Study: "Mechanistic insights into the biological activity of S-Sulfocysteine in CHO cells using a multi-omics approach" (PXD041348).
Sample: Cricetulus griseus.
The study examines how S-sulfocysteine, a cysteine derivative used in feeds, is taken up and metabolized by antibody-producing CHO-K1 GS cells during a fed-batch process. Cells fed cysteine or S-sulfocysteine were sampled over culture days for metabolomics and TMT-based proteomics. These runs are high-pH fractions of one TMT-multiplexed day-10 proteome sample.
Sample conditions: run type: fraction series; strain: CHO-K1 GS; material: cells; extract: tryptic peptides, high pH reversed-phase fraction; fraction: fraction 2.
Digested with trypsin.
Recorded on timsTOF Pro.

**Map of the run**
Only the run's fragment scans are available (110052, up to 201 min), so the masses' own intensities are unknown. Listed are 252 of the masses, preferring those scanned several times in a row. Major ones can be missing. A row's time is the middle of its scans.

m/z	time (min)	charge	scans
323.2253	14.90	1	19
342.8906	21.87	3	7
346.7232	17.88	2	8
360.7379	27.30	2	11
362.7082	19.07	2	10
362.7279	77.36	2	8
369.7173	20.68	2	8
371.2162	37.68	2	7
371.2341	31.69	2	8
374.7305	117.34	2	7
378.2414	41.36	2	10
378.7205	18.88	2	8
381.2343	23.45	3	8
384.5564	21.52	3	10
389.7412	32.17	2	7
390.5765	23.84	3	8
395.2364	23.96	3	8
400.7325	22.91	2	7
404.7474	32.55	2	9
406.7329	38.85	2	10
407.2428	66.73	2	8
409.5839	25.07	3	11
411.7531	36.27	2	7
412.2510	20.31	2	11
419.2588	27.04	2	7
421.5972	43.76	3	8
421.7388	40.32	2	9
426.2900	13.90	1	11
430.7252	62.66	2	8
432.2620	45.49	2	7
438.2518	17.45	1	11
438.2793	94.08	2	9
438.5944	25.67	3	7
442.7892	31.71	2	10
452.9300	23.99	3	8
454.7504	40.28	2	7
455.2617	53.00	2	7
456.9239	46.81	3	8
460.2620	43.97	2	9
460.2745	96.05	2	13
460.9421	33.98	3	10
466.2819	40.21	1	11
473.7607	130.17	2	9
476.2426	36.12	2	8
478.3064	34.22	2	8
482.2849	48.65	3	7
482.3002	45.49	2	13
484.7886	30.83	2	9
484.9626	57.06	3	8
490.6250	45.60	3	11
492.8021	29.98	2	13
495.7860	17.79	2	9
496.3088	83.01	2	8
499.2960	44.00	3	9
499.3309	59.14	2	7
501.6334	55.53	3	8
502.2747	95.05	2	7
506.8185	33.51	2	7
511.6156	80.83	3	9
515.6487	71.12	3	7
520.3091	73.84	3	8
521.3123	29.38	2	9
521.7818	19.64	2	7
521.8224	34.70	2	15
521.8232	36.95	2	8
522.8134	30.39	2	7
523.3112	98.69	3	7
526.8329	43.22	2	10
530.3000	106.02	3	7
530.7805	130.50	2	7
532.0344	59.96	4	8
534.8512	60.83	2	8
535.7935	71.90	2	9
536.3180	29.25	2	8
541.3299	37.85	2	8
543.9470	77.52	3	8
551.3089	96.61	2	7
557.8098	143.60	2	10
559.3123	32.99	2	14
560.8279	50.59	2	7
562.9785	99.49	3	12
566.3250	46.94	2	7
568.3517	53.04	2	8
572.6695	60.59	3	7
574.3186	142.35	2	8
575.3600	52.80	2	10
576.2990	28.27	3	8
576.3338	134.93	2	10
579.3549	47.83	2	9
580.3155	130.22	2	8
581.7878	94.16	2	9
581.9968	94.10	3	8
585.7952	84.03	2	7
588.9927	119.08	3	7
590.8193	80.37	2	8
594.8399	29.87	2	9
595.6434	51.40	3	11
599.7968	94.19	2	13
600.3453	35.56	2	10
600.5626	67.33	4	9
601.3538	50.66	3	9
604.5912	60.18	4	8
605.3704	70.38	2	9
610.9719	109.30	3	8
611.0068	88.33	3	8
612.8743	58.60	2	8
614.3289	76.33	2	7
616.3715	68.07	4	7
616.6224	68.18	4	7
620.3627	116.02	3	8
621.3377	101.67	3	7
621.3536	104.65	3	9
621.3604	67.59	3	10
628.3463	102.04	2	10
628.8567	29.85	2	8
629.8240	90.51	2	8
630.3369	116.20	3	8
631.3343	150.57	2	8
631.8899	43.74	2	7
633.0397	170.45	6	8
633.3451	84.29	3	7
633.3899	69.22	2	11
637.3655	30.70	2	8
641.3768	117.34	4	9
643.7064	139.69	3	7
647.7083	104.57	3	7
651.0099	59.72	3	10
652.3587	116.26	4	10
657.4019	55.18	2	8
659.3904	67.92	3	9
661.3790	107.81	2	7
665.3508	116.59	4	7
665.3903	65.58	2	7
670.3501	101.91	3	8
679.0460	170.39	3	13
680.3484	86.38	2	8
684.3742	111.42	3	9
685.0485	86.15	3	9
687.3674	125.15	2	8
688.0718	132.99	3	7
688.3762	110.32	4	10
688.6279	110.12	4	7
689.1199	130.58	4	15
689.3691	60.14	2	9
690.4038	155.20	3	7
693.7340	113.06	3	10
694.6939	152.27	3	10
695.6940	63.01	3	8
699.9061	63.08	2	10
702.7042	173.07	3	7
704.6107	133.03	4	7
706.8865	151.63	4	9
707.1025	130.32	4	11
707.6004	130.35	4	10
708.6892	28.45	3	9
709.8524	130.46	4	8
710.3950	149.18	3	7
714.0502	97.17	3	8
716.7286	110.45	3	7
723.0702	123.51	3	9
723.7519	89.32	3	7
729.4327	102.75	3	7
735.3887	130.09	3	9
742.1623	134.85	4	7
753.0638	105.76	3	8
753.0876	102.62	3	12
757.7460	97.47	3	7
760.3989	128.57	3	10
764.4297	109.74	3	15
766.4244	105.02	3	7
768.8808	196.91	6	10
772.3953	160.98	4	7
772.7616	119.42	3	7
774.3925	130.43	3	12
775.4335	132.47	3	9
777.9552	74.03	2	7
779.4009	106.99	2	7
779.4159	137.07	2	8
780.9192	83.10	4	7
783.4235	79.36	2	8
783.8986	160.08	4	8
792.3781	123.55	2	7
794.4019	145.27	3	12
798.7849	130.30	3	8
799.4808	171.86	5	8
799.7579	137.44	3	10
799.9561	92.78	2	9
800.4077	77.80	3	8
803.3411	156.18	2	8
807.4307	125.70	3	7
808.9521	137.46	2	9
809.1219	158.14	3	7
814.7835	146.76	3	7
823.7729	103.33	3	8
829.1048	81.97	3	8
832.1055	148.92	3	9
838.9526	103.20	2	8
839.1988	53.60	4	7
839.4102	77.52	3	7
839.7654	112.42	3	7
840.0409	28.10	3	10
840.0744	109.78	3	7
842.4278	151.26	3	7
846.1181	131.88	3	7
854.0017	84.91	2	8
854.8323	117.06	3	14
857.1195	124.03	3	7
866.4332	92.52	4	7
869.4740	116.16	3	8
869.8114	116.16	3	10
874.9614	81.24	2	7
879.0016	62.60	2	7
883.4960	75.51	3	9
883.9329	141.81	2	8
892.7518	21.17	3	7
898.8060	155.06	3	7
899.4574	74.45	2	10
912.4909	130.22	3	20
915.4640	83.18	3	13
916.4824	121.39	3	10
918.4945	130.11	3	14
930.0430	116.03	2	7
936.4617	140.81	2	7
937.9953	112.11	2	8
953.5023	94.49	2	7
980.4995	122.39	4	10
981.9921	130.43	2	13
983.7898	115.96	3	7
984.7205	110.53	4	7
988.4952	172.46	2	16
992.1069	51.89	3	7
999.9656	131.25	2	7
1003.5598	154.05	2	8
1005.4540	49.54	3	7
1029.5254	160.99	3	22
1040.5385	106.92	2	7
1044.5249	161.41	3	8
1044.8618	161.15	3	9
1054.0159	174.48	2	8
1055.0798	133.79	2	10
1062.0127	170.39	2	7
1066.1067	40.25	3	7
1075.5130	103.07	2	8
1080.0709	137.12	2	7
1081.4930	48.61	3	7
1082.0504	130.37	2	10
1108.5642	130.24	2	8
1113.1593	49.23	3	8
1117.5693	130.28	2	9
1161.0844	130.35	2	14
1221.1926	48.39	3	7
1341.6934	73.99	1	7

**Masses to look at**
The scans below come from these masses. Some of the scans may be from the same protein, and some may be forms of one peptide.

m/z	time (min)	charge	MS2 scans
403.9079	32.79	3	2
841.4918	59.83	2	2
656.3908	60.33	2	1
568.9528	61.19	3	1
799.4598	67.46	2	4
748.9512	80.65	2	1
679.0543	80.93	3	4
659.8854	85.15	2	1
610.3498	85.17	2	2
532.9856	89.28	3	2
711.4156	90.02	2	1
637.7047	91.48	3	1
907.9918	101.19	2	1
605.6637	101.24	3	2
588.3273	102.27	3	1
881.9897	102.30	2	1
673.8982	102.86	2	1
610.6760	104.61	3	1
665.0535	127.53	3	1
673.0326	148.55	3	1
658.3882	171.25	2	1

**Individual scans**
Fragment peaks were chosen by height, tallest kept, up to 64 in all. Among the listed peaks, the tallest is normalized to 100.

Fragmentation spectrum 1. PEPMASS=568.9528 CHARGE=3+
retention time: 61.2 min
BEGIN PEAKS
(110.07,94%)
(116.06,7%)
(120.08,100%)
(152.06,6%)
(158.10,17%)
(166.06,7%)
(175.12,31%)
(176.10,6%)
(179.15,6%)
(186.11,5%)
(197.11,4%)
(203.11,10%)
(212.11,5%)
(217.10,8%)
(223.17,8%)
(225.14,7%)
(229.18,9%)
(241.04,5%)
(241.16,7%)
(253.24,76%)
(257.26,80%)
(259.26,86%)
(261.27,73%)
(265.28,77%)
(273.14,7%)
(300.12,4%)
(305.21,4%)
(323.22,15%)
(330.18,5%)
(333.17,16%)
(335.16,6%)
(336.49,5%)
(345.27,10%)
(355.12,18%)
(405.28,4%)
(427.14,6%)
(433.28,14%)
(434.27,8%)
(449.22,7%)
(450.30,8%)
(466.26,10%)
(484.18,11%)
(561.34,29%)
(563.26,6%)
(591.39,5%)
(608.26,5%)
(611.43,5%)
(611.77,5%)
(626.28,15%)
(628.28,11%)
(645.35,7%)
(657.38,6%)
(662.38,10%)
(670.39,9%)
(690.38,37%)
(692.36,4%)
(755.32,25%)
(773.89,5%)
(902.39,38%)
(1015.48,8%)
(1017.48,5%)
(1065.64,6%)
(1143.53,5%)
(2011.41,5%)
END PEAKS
Ions assigned:
y1 +R 175.12
y4 +HGP 466.26
y5 +C[Carbamidomethyl] 626.28
y6 +E 755.32
y7 +F 902.39
y8 +I 1015.48
b1 +[TMTpro]-Q 433.28
b2 +Q 561.34
b3 +E 690.38
y4-NH3 449.22
y10-NH3²⁺ 628.28
a1 405.28
a3 662.38
internal C[Carbamidomethyl]HG 355.12
Imm-H 110.07
Imm-F 120.08
Best candidate: [TMTpro]-QQEIFEC[Carbamidomethyl]HGPR
How sure: 99%

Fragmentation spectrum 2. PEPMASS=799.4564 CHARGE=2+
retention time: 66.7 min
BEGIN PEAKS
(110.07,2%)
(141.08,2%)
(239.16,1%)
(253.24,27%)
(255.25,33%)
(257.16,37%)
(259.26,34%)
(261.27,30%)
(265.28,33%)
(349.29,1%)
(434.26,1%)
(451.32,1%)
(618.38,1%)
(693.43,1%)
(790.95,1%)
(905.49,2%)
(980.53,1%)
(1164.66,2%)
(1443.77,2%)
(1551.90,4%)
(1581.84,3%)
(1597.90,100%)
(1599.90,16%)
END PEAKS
Ions assigned:
y1 +K[TMTpro] 451.32
y3 +QN 693.43
y6 +SAE 980.53
y8 +LA 1164.66
b1 +[TMTpro]-E 434.26
b3 +LA 618.38
b6 +SAE 905.49
precursor-NH3²⁺ 790.95
precursor 1597.90
Best candidate: [TMTpro]-ELASAEQNK[TMTpro]
How sure: 90%

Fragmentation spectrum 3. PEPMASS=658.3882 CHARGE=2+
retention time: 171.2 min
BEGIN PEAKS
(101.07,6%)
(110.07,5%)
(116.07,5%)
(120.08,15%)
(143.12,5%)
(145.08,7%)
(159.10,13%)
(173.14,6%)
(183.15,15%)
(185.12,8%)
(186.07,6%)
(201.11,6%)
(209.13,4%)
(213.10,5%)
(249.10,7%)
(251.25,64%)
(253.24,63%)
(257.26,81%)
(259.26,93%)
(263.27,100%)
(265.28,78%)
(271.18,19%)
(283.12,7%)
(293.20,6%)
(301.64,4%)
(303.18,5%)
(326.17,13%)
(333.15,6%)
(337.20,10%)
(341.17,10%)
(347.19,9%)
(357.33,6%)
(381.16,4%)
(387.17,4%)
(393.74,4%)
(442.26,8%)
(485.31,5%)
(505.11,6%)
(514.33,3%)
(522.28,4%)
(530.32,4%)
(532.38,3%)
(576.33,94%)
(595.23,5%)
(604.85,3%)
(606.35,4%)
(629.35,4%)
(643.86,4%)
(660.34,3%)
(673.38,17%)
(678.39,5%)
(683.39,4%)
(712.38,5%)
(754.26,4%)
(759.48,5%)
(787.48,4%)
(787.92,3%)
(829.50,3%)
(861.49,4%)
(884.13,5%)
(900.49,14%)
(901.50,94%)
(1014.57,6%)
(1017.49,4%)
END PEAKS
Ions assigned:
y5 530.32
b3 +[TMTpro]-VGD 576.33
b4 +P 673.38
b6 +LD 901.50
b7 +L 1014.57
internal DPL 326.17
Best candidate: [TMTpro]-VGDPLDLVAL
How sure: 90%

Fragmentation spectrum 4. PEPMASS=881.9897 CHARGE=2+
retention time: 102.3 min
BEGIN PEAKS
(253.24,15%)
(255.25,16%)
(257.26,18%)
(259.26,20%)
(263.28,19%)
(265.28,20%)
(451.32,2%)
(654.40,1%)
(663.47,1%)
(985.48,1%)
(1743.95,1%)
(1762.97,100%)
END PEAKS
Ions assigned:
y1 +K[TMTpro] 451.32
y3 +LV 663.47
b6 985.48
precursor 1762.97
Best candidate: [TMTpro]-TFTSEDDLVK[TMTpro]
How sure: 90%

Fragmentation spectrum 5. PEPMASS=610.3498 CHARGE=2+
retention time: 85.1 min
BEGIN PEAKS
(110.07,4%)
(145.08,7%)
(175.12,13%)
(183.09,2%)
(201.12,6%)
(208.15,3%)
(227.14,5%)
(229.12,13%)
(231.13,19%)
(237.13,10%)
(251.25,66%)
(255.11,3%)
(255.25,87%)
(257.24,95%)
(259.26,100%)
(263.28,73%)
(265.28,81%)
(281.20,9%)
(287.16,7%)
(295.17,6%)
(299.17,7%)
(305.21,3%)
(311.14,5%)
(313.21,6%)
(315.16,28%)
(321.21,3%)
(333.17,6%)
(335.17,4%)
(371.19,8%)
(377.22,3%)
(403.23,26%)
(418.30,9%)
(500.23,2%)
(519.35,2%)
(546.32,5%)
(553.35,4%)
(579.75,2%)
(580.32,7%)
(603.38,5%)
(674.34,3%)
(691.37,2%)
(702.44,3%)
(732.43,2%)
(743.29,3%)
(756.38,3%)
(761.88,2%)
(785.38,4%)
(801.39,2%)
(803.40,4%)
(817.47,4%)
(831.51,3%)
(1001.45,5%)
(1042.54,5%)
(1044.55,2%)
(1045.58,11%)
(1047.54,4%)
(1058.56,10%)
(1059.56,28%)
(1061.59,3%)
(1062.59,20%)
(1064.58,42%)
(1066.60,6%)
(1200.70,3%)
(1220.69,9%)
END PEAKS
Ions assigned:
y1 +R 175.12
y3 +LD 403.23
y6 +GVD 674.34
b1 +[TMTpro]-L 418.30
b3 +QG 603.38
b4 +V 702.44
b5 +D 817.47
b7 +LD 1045.58
y7-NH3 785.38
Best candidate: [TMTpro]-LQGVDLDR
How sure: 75%
Other candidates: something else - 25%

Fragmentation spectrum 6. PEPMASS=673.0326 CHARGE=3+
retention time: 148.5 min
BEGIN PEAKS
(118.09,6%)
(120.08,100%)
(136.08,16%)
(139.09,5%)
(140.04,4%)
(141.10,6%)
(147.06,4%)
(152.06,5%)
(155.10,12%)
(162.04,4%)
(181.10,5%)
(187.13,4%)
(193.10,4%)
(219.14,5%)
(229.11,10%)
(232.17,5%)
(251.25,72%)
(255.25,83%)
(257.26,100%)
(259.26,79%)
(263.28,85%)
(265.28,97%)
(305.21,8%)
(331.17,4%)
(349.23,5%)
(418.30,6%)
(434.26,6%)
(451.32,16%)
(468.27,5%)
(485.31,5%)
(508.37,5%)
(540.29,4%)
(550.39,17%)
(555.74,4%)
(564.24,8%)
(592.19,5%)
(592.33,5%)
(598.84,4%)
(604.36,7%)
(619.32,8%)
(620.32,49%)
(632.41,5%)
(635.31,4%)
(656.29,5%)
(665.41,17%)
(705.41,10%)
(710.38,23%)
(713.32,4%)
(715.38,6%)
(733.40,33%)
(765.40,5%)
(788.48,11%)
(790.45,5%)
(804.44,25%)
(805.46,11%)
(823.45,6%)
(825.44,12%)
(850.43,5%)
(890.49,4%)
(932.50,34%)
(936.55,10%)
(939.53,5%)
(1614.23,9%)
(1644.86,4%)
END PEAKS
Ions assigned:
y1 +K[TMTpro] 451.32
y2 +V 550.39
y3 +D 665.41
y4 +C[Carbamidomethyl] 825.44
b1 +[TMTpro]-E 434.26
b3 +GE 620.32
b4 +I 733.40
b5 +A 804.44
b6 +Q 932.50
b4-H2O 715.38
a3 592.33
a4 705.41
Imm-F 120.08
cleaved tag 305.21
Best candidate: [TMTpro]-EGEIAQFLC[Carbamidomethyl]DVK[TMTpro]
How sure: 99%

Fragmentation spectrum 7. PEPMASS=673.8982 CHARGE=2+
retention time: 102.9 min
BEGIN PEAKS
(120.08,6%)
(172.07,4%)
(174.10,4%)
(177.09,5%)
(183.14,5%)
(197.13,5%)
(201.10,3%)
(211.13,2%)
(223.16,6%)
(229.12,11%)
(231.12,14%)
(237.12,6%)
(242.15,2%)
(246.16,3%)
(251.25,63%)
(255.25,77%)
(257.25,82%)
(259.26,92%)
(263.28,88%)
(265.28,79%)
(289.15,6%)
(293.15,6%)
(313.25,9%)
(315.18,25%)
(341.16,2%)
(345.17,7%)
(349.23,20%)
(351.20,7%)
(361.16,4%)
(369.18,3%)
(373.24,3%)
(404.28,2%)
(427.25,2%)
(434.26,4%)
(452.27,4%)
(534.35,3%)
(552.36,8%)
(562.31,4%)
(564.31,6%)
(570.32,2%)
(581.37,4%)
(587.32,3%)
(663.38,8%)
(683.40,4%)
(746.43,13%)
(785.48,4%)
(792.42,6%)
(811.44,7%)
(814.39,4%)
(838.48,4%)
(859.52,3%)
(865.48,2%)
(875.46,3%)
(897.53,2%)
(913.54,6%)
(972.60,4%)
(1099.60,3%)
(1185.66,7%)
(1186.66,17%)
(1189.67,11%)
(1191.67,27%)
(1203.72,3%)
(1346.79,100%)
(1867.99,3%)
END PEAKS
Ions assigned:
y2 +AR 246.16
y7 785.48
y8 +Q 913.54
b1 +[TMTpro]-E 434.26
b2 +Q 562.31
b4 +LA 746.43
b5 +L 859.52
b6 +L 972.60
precursor 1346.79
Best candidate: [TMTpro]-EQLALLEAR
How sure: 90%

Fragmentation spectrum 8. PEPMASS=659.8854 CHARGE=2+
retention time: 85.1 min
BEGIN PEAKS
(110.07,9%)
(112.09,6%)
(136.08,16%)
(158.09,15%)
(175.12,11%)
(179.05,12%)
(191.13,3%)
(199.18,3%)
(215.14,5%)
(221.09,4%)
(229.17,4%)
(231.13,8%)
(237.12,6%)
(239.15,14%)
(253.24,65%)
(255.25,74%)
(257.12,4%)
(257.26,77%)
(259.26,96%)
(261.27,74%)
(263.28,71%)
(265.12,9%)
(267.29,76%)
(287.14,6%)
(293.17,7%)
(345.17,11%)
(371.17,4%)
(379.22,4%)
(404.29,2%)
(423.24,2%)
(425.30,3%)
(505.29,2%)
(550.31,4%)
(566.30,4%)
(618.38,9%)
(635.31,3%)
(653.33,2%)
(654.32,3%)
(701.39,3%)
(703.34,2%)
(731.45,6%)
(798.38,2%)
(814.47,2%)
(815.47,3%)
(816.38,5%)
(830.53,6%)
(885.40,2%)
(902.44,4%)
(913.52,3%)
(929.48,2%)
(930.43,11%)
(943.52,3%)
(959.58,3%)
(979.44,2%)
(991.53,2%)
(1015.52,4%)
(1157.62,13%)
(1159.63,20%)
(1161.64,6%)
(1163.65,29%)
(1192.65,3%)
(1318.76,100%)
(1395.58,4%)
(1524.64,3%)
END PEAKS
Ions assigned:
y1 +R 175.12
y6 701.39
y7 +L 814.47
y8 +E 943.52
b2 +[TMTpro]-AE 505.29
b3 +L 618.38
b4 +L 731.45
b5 +V 830.53
b6 +E 959.58
y1-NH3 158.09
precursor 1318.76
Best candidate: [TMTpro]-AELLVEQGR
How sure: 90%

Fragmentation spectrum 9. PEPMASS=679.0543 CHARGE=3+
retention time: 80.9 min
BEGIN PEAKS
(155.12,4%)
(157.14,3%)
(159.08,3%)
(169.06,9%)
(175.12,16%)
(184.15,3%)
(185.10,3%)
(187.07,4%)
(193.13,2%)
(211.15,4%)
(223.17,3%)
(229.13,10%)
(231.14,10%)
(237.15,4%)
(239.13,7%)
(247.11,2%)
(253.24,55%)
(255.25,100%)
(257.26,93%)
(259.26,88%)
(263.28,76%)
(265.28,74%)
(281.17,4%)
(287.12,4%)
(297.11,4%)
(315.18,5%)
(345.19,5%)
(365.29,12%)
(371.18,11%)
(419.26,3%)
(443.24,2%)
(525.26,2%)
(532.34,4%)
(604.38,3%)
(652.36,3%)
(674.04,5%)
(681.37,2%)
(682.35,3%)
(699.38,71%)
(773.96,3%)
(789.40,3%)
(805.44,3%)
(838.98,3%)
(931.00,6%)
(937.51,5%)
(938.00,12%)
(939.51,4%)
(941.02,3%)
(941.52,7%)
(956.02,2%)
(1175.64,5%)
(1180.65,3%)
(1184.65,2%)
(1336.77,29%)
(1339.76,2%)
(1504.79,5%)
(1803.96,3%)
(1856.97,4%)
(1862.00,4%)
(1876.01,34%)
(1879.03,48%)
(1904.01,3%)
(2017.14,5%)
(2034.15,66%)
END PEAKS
Ions assigned:
y1 +R 175.12
y6 699.38
y9²⁺ +GK[TMTpro]D 652.36
b1 +[TMTpro]-N 419.26
b2 +I 532.34
b7 1336.77
b9²⁺ +PL 773.96
y6-H2O 681.37
y6-NH3 682.35
Best candidate: [TMTpro]-NIAEGK[TMTpro]DPLEGQR
How sure: 90%

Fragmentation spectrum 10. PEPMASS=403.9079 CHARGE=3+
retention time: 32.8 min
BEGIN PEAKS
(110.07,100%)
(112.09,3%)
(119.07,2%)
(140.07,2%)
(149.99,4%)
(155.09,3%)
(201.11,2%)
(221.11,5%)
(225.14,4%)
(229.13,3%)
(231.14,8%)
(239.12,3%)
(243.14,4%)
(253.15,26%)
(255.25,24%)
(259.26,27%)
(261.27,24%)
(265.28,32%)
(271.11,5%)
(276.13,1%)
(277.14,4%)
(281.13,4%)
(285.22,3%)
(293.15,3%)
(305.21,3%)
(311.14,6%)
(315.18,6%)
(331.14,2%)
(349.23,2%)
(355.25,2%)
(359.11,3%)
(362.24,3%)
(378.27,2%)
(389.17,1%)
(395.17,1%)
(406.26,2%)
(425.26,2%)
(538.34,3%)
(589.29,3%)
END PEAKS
Ions assigned:
y3 +LHR 425.26
y4 +L 538.34
b1 +[TMTpro]-T 406.26
a1 378.27
Imm-H 110.07
Imm-R-NH3 112.09
cleaved tag 305.21
Best candidate: [TMTpro]-THELLHR
How sure: 85%
Other candidates: something else - 15%

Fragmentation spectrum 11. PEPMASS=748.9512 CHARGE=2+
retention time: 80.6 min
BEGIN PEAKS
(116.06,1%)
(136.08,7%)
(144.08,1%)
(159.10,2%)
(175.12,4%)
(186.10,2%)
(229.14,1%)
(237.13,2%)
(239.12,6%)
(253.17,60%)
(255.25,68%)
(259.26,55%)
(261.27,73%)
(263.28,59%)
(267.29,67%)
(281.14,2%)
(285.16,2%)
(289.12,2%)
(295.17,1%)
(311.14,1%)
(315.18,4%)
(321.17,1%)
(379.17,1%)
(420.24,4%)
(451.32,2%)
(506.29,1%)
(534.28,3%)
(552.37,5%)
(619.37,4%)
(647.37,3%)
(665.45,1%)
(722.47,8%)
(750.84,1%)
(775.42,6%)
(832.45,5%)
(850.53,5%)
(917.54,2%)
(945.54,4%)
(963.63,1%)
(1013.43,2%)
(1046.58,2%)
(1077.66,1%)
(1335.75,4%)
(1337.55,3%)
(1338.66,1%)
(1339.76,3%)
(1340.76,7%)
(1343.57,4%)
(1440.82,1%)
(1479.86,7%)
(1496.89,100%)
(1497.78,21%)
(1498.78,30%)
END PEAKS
Ions assigned:
y1 +K[TMTpro] 451.32
y2 +T 552.37
y3 +I 665.45
y4 +G 722.47
y5 +Q 850.53
y6 +I 963.63
y7 +N 1077.66
b1 +[TMTpro]-D 420.24
b2 +N 534.28
b3 +I 647.37
b4 +Q 775.42
b5 +G 832.45
b6 +I 945.54
b7 +T 1046.58
a2 506.29
a3 619.37
a6 917.54
precursor 1496.89
Best candidate: [TMTpro]-DNIQGITK[TMTpro]
How sure: 90%

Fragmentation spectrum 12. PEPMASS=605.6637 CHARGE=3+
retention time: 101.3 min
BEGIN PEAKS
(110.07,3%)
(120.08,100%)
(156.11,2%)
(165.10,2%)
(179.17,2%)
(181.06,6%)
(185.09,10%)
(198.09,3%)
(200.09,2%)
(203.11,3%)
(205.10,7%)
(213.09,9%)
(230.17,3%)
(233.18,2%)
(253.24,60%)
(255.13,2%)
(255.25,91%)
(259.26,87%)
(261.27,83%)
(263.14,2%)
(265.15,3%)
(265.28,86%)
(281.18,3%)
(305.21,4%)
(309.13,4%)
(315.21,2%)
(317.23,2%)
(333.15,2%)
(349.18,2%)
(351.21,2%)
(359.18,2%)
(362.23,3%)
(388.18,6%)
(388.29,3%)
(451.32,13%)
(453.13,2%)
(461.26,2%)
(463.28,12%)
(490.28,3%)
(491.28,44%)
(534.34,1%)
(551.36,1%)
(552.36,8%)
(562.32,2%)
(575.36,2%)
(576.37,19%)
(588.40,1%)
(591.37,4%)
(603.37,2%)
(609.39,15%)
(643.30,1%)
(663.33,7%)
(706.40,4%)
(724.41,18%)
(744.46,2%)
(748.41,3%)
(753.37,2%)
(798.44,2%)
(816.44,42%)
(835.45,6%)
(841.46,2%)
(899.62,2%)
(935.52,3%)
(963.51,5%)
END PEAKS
Ions assigned:
y1 +K[TMTpro] 451.32
y2 +T 552.36
y3 +G 609.39
y4 +D 724.41
b1 +[TMTpro]-G 362.23
b2 +E 491.28
b5 +LPD 816.44
b6 +F 963.51
y3-H2O 591.37
y4-H2O 706.40
y5-NH3 835.45
b5-H2O 798.44
a2 463.28
a3 576.37
a6 935.52
Imm-F 120.08
cleaved tag 305.21
Best candidate: [TMTpro]-GELPDFQDGTK[TMTpro]
How sure: 99%

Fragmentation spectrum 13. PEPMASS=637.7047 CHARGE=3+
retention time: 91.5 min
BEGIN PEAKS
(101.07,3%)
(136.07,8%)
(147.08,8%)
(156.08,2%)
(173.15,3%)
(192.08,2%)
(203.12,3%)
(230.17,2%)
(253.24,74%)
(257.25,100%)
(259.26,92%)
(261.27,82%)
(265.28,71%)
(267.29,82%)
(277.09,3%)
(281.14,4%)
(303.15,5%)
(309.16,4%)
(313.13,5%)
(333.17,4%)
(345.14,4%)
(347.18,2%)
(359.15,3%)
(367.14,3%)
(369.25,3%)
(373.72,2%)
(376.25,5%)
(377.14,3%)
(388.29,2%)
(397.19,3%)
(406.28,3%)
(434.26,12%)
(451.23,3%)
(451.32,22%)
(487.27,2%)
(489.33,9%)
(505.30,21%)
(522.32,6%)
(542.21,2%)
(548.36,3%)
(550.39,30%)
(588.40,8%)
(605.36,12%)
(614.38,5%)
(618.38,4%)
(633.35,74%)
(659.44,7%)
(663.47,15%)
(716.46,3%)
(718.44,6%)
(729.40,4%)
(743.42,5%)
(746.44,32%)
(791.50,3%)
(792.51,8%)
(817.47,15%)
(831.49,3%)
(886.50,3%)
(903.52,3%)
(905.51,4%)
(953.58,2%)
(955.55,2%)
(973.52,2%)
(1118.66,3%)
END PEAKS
Ions assigned:
y1 +K[TMTpro] 451.32
y2 +V 550.39
y3 +I 663.47
y4 +E 792.51
b1 +[TMTpro]-E 434.26
b2 +A 505.30
b3 +Q 633.35
b4 +L 746.44
b5 +A 817.47
b4-NH3 729.40
b6-H2O 886.50
b7-H2O 973.52
a3 605.36
a4 718.44
internal SQE 345.14
Best candidate: [TMTpro]-EAQLASSQEIVK[TMTpro]
How sure: 99%

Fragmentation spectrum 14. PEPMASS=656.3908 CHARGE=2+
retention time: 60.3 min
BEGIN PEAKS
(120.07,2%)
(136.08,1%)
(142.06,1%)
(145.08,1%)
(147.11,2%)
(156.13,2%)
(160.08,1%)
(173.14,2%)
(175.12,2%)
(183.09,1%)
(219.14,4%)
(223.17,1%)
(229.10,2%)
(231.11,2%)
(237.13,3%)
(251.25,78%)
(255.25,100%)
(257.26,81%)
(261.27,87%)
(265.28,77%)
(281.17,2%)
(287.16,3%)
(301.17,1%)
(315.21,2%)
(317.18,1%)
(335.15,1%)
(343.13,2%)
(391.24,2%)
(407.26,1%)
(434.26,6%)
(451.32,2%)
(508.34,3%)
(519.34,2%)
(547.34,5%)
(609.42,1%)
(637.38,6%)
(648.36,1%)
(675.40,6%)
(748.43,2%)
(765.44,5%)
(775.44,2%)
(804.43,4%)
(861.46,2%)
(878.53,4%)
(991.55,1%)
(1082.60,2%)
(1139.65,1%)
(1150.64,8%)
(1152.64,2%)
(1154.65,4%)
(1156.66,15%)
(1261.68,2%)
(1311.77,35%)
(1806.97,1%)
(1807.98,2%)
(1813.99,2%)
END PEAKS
Ions assigned:
y1 +K[TMTpro] 451.32
y2 +G 508.34
y3 +E 637.38
y5 +AG 765.44
y6 +L 878.53
b1 +[TMTpro]-E 434.26
b2 +L 547.34
b4 +AG 675.40
b5 +E 804.43
b6 +G 861.46
a2 519.34
precursor 1311.77
Best candidate: [TMTpro]-ELAGEGK[TMTpro]
How sure: 90%

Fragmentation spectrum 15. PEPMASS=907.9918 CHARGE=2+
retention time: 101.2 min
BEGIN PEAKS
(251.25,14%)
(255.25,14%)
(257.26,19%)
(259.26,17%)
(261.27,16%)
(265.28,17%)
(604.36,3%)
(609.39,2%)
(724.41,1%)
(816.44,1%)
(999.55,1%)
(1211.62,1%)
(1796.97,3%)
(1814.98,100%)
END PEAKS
The same neutral mass as scan 12, in a different charge state and at about the same time. The peaks in common include that scan's b5, y3 and y4.
Ions assigned:
y3 +GTK[TMTpro] 609.39
y4 +D 724.41
y6 +FQ 999.55
y8 +PD 1211.62
b3 +[TMTpro]-GEL 604.36
b5 +PD 816.44
precursor 1814.98
Best candidate: [TMTpro]-GELPDFQDGTK[TMTpro]
How sure: 90%

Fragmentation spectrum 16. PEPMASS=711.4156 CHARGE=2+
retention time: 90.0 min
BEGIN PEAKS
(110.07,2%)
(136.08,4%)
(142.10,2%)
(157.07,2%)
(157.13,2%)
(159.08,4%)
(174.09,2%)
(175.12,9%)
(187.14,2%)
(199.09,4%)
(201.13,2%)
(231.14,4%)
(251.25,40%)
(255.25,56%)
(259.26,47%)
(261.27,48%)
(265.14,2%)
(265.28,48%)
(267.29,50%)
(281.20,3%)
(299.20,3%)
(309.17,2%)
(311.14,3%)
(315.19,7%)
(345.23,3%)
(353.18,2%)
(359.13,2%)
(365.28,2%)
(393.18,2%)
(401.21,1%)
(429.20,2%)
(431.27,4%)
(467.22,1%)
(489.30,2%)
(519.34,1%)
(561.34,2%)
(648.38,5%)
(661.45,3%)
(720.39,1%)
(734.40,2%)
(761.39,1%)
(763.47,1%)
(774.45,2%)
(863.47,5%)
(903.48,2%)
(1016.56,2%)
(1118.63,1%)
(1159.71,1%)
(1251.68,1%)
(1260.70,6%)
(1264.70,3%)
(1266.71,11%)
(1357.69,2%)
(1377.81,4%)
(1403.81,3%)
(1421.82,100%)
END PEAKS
Ions assigned:
y1 +R 175.12
y7 774.45
y8 +E 903.48
y9 +L 1016.56
b2 +[TMTpro]-TL 519.34
b3 +E 648.38
b5 +SQ 863.47
precursor 1421.82
Best candidate: [TMTpro]-TLESQLATVR
How sure: 65%
Other candidates: something else - 35%

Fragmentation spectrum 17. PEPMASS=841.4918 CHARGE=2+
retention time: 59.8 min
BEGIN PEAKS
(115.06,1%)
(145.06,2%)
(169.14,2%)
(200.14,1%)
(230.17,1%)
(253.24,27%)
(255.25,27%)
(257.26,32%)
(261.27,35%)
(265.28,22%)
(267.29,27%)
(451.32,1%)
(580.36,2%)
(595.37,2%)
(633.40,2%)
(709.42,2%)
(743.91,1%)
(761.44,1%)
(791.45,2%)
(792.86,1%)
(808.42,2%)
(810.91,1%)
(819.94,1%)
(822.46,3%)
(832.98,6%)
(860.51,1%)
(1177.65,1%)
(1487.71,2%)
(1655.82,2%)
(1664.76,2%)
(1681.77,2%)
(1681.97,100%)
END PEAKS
Ions assigned:
y1 +K[TMTpro] 451.32
y2 +E 580.36
y4 +NQ 822.46
y7 +QQV 1177.65
b4 761.44
b5 +V 860.51
precursor-NH3²⁺ 832.98
precursor 1681.97
Best candidate: [TMTpro]-TVQQVNQEK[TMTpro]
How sure: 90%

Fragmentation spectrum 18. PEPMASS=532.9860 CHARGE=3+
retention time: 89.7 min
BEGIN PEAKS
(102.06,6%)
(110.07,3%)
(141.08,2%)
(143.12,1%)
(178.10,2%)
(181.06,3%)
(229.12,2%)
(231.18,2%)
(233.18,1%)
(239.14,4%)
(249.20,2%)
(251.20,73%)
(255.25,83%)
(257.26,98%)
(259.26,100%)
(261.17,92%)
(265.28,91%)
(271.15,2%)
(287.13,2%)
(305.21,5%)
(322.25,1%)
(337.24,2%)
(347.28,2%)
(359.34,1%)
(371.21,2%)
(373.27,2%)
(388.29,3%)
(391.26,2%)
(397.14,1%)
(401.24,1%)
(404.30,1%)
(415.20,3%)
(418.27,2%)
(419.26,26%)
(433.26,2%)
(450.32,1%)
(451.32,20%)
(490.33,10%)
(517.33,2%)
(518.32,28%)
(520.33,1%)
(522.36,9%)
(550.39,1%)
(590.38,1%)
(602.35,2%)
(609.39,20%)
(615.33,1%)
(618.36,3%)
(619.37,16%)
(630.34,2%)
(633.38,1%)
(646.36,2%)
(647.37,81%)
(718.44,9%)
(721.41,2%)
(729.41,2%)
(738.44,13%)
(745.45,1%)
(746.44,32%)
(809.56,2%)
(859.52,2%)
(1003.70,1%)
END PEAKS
Ions assigned:
y1 +K[TMTpro] 451.32
y2 +A 522.36
y3 +S 609.39
y4 +E 738.44
b1 +[TMTpro]-N 419.26
b2 +V 518.32
b3 +E 647.37
b4 +V 746.44
b5 +I 859.52
y4-NH3 721.41
b3-NH3 630.34
b4-NH3 729.41
a1 391.26
a2 490.33
a3 619.37
a4 718.44
Imm-E 102.06
cleaved tag 305.21
Best candidate: [TMTpro]-NVEVIESAK[TMTpro]
How sure: 99%

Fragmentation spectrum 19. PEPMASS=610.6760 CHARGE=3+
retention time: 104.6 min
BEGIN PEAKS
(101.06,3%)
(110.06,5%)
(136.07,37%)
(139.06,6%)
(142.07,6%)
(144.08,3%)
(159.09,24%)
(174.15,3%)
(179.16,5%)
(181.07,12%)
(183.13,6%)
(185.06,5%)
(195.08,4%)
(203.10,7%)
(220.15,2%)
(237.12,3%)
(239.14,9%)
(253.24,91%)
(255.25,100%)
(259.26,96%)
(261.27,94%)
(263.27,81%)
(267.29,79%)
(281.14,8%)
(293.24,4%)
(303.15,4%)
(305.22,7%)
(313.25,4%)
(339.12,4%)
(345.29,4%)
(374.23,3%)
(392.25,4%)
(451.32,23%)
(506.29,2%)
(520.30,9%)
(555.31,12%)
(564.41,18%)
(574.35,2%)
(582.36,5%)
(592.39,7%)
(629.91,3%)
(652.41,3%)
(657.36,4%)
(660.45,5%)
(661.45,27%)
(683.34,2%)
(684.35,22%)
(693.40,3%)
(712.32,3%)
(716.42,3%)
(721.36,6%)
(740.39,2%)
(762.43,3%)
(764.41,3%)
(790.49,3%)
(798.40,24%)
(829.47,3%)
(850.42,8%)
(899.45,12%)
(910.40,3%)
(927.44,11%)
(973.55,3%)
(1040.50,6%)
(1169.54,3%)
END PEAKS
Ions assigned:
y1 +K[TMTpro] 451.32
y2 +L 564.41
y3 +P 661.45
y4 +E 790.49
b1 +[TMTpro]-S 392.25
b2 +Y 555.31
b3 +E 684.35
b4 +N 798.40
b5 +E 927.44
b5-NH3 910.40
a5 899.45
Best candidate: [TMTpro]-SYENELEPLK[TMTpro]
How sure: 99%

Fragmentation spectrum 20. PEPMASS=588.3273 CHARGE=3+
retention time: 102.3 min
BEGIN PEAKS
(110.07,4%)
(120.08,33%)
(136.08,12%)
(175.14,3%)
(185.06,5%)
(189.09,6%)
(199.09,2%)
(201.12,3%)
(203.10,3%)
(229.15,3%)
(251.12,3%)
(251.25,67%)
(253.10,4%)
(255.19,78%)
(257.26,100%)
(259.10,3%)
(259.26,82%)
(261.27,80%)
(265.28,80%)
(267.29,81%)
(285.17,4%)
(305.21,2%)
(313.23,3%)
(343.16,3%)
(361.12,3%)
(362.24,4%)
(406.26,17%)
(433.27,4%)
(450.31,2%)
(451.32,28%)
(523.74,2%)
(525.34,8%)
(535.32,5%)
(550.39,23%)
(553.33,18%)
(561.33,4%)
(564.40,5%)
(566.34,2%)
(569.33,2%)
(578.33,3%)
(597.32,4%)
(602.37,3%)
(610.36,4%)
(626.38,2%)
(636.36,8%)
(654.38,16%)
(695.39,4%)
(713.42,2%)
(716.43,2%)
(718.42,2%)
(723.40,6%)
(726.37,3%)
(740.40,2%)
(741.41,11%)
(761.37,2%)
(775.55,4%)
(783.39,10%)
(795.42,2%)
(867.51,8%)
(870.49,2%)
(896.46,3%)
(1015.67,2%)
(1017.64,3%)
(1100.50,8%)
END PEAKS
Ions assigned:
y1 +K[TMTpro] 451.32
y2 +V 550.39
b1 +[TMTpro]-T 406.26
b2 +F 553.33
b3 +T 654.38
b4 +S 741.41
b7 +EDD 1100.50
b2-H2O 535.32
b3-H2O 636.36
b4-H2O 723.40
a2 525.34
a3 626.38
Imm-F 120.08
cleaved tag 305.21
Best candidate: [TMTpro]-TFTSEDDLVK[TMTpro]
How sure: 99%

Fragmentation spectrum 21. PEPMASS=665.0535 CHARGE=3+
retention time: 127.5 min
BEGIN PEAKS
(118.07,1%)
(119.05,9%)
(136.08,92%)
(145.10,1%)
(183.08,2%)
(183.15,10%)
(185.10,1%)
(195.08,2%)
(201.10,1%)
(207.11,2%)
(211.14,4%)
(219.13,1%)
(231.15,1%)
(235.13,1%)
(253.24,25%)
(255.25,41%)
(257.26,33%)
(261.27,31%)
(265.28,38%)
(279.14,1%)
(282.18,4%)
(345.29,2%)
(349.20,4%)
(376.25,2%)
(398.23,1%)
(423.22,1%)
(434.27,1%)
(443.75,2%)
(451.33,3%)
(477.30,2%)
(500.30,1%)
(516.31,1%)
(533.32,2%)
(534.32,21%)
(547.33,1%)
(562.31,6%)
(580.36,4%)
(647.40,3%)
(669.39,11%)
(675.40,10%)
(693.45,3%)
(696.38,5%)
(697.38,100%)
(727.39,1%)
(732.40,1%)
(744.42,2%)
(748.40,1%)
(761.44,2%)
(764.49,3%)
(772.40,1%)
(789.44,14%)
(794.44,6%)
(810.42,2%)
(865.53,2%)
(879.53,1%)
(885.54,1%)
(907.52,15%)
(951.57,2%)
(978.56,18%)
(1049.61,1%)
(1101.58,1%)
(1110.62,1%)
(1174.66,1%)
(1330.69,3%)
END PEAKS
Ions assigned:
y1 +K[TMTpro] 451.33
y2 +E 580.36
y3 +L 693.45
y4 +A 764.49
y5 +T 865.53
b2 +[TMTpro]-EQ 562.31
b3 +I 675.40
b4 +N 789.44
b7-H2O 1110.62
a2 534.32
a3 647.40
Best candidate: [TMTpro]-EQINPLETALEK[TMTpro]
How sure: 90%

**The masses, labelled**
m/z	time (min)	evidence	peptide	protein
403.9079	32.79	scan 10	[TMTpro]-THELLHR	Ap3b1
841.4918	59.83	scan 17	[TMTpro]-TVQQVNQEK[TMTpro]	Rad50
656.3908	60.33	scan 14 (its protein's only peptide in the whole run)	[TMTpro]-ELAGEGK[TMTpro]	Fam237a (rests on one peptide)
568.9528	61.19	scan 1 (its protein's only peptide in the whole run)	[TMTpro]-QQEIFEC[Carbamidomethyl]HGPR	Znf106 (rests on one peptide)
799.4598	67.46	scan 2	[TMTpro]-ELASAEQNK[TMTpro]	Rad50
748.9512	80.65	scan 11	[TMTpro]-DNIQGITK[TMTpro]	Histone H4 (G3HPV6)
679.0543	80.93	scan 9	[TMTpro]-NIAEGK[TMTpro]DPLEGQR	Aip
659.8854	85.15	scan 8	[TMTpro]-AELLVEQGR	Rad50
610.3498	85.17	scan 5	[TMTpro]-LQGVDLDR (uncertain)	Rad50, if the peptide is right
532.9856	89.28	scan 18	[TMTpro]-NVEVIESAK[TMTpro]	Ap3b1
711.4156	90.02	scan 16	[TMTpro]-TLESQLATVR (uncertain)	Cc2d1b, if the peptide is right
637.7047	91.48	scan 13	[TMTpro]-EAQLASSQEIVK[TMTpro]	Rad50
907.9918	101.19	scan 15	[TMTpro]-GELPDFQDGTK[TMTpro]	Aip
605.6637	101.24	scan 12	[TMTpro]-GELPDFQDGTK[TMTpro]	Aip
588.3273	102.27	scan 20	[TMTpro]-TFTSEDDLVK[TMTpro]	Ap3b1
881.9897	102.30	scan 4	[TMTpro]-TFTSEDDLVK[TMTpro]	Ap3b1
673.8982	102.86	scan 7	[TMTpro]-EQLALLEAR	Cc2d1b
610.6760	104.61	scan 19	[TMTpro]-SYENELEPLK[TMTpro]	Rad50
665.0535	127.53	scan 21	[TMTpro]-EQINPLETALEK[TMTpro]	Rad50
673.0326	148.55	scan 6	[TMTpro]-EGEIAQFLC[Carbamidomethyl]DVK[TMTpro]	Aip
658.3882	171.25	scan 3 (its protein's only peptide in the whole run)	[TMTpro]-VGDPLDLVAL	Expressed sequence AU022252 (A0A3L7I7Y7) (rests on one peptide)

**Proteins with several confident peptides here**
- Scans 2, 8, 13, 17, 19 and 21: 6 peptides of DNA repair protein RAD50 (Rad50, A0A9J7GEE0). These scans cover residues 231-252, 344-352, 600-608, 824-832 and 910-921 of its 1312 residues. Scan 5 may belong here too.
- Scans 4, 10, 18 and 20: 3 peptides of AP-3 complex subunit beta (Ap3b1, G3H316). These scans cover residues 523-532, 649-657 and 867-873 of its 1091 residues.
- Scans 6, 9, 12 and 15: 3 peptides of AH receptor-interacting protein (Aip, G3I3Z1). These scans cover residues 23-33, 82-93 and 107-119 of its 330 residues.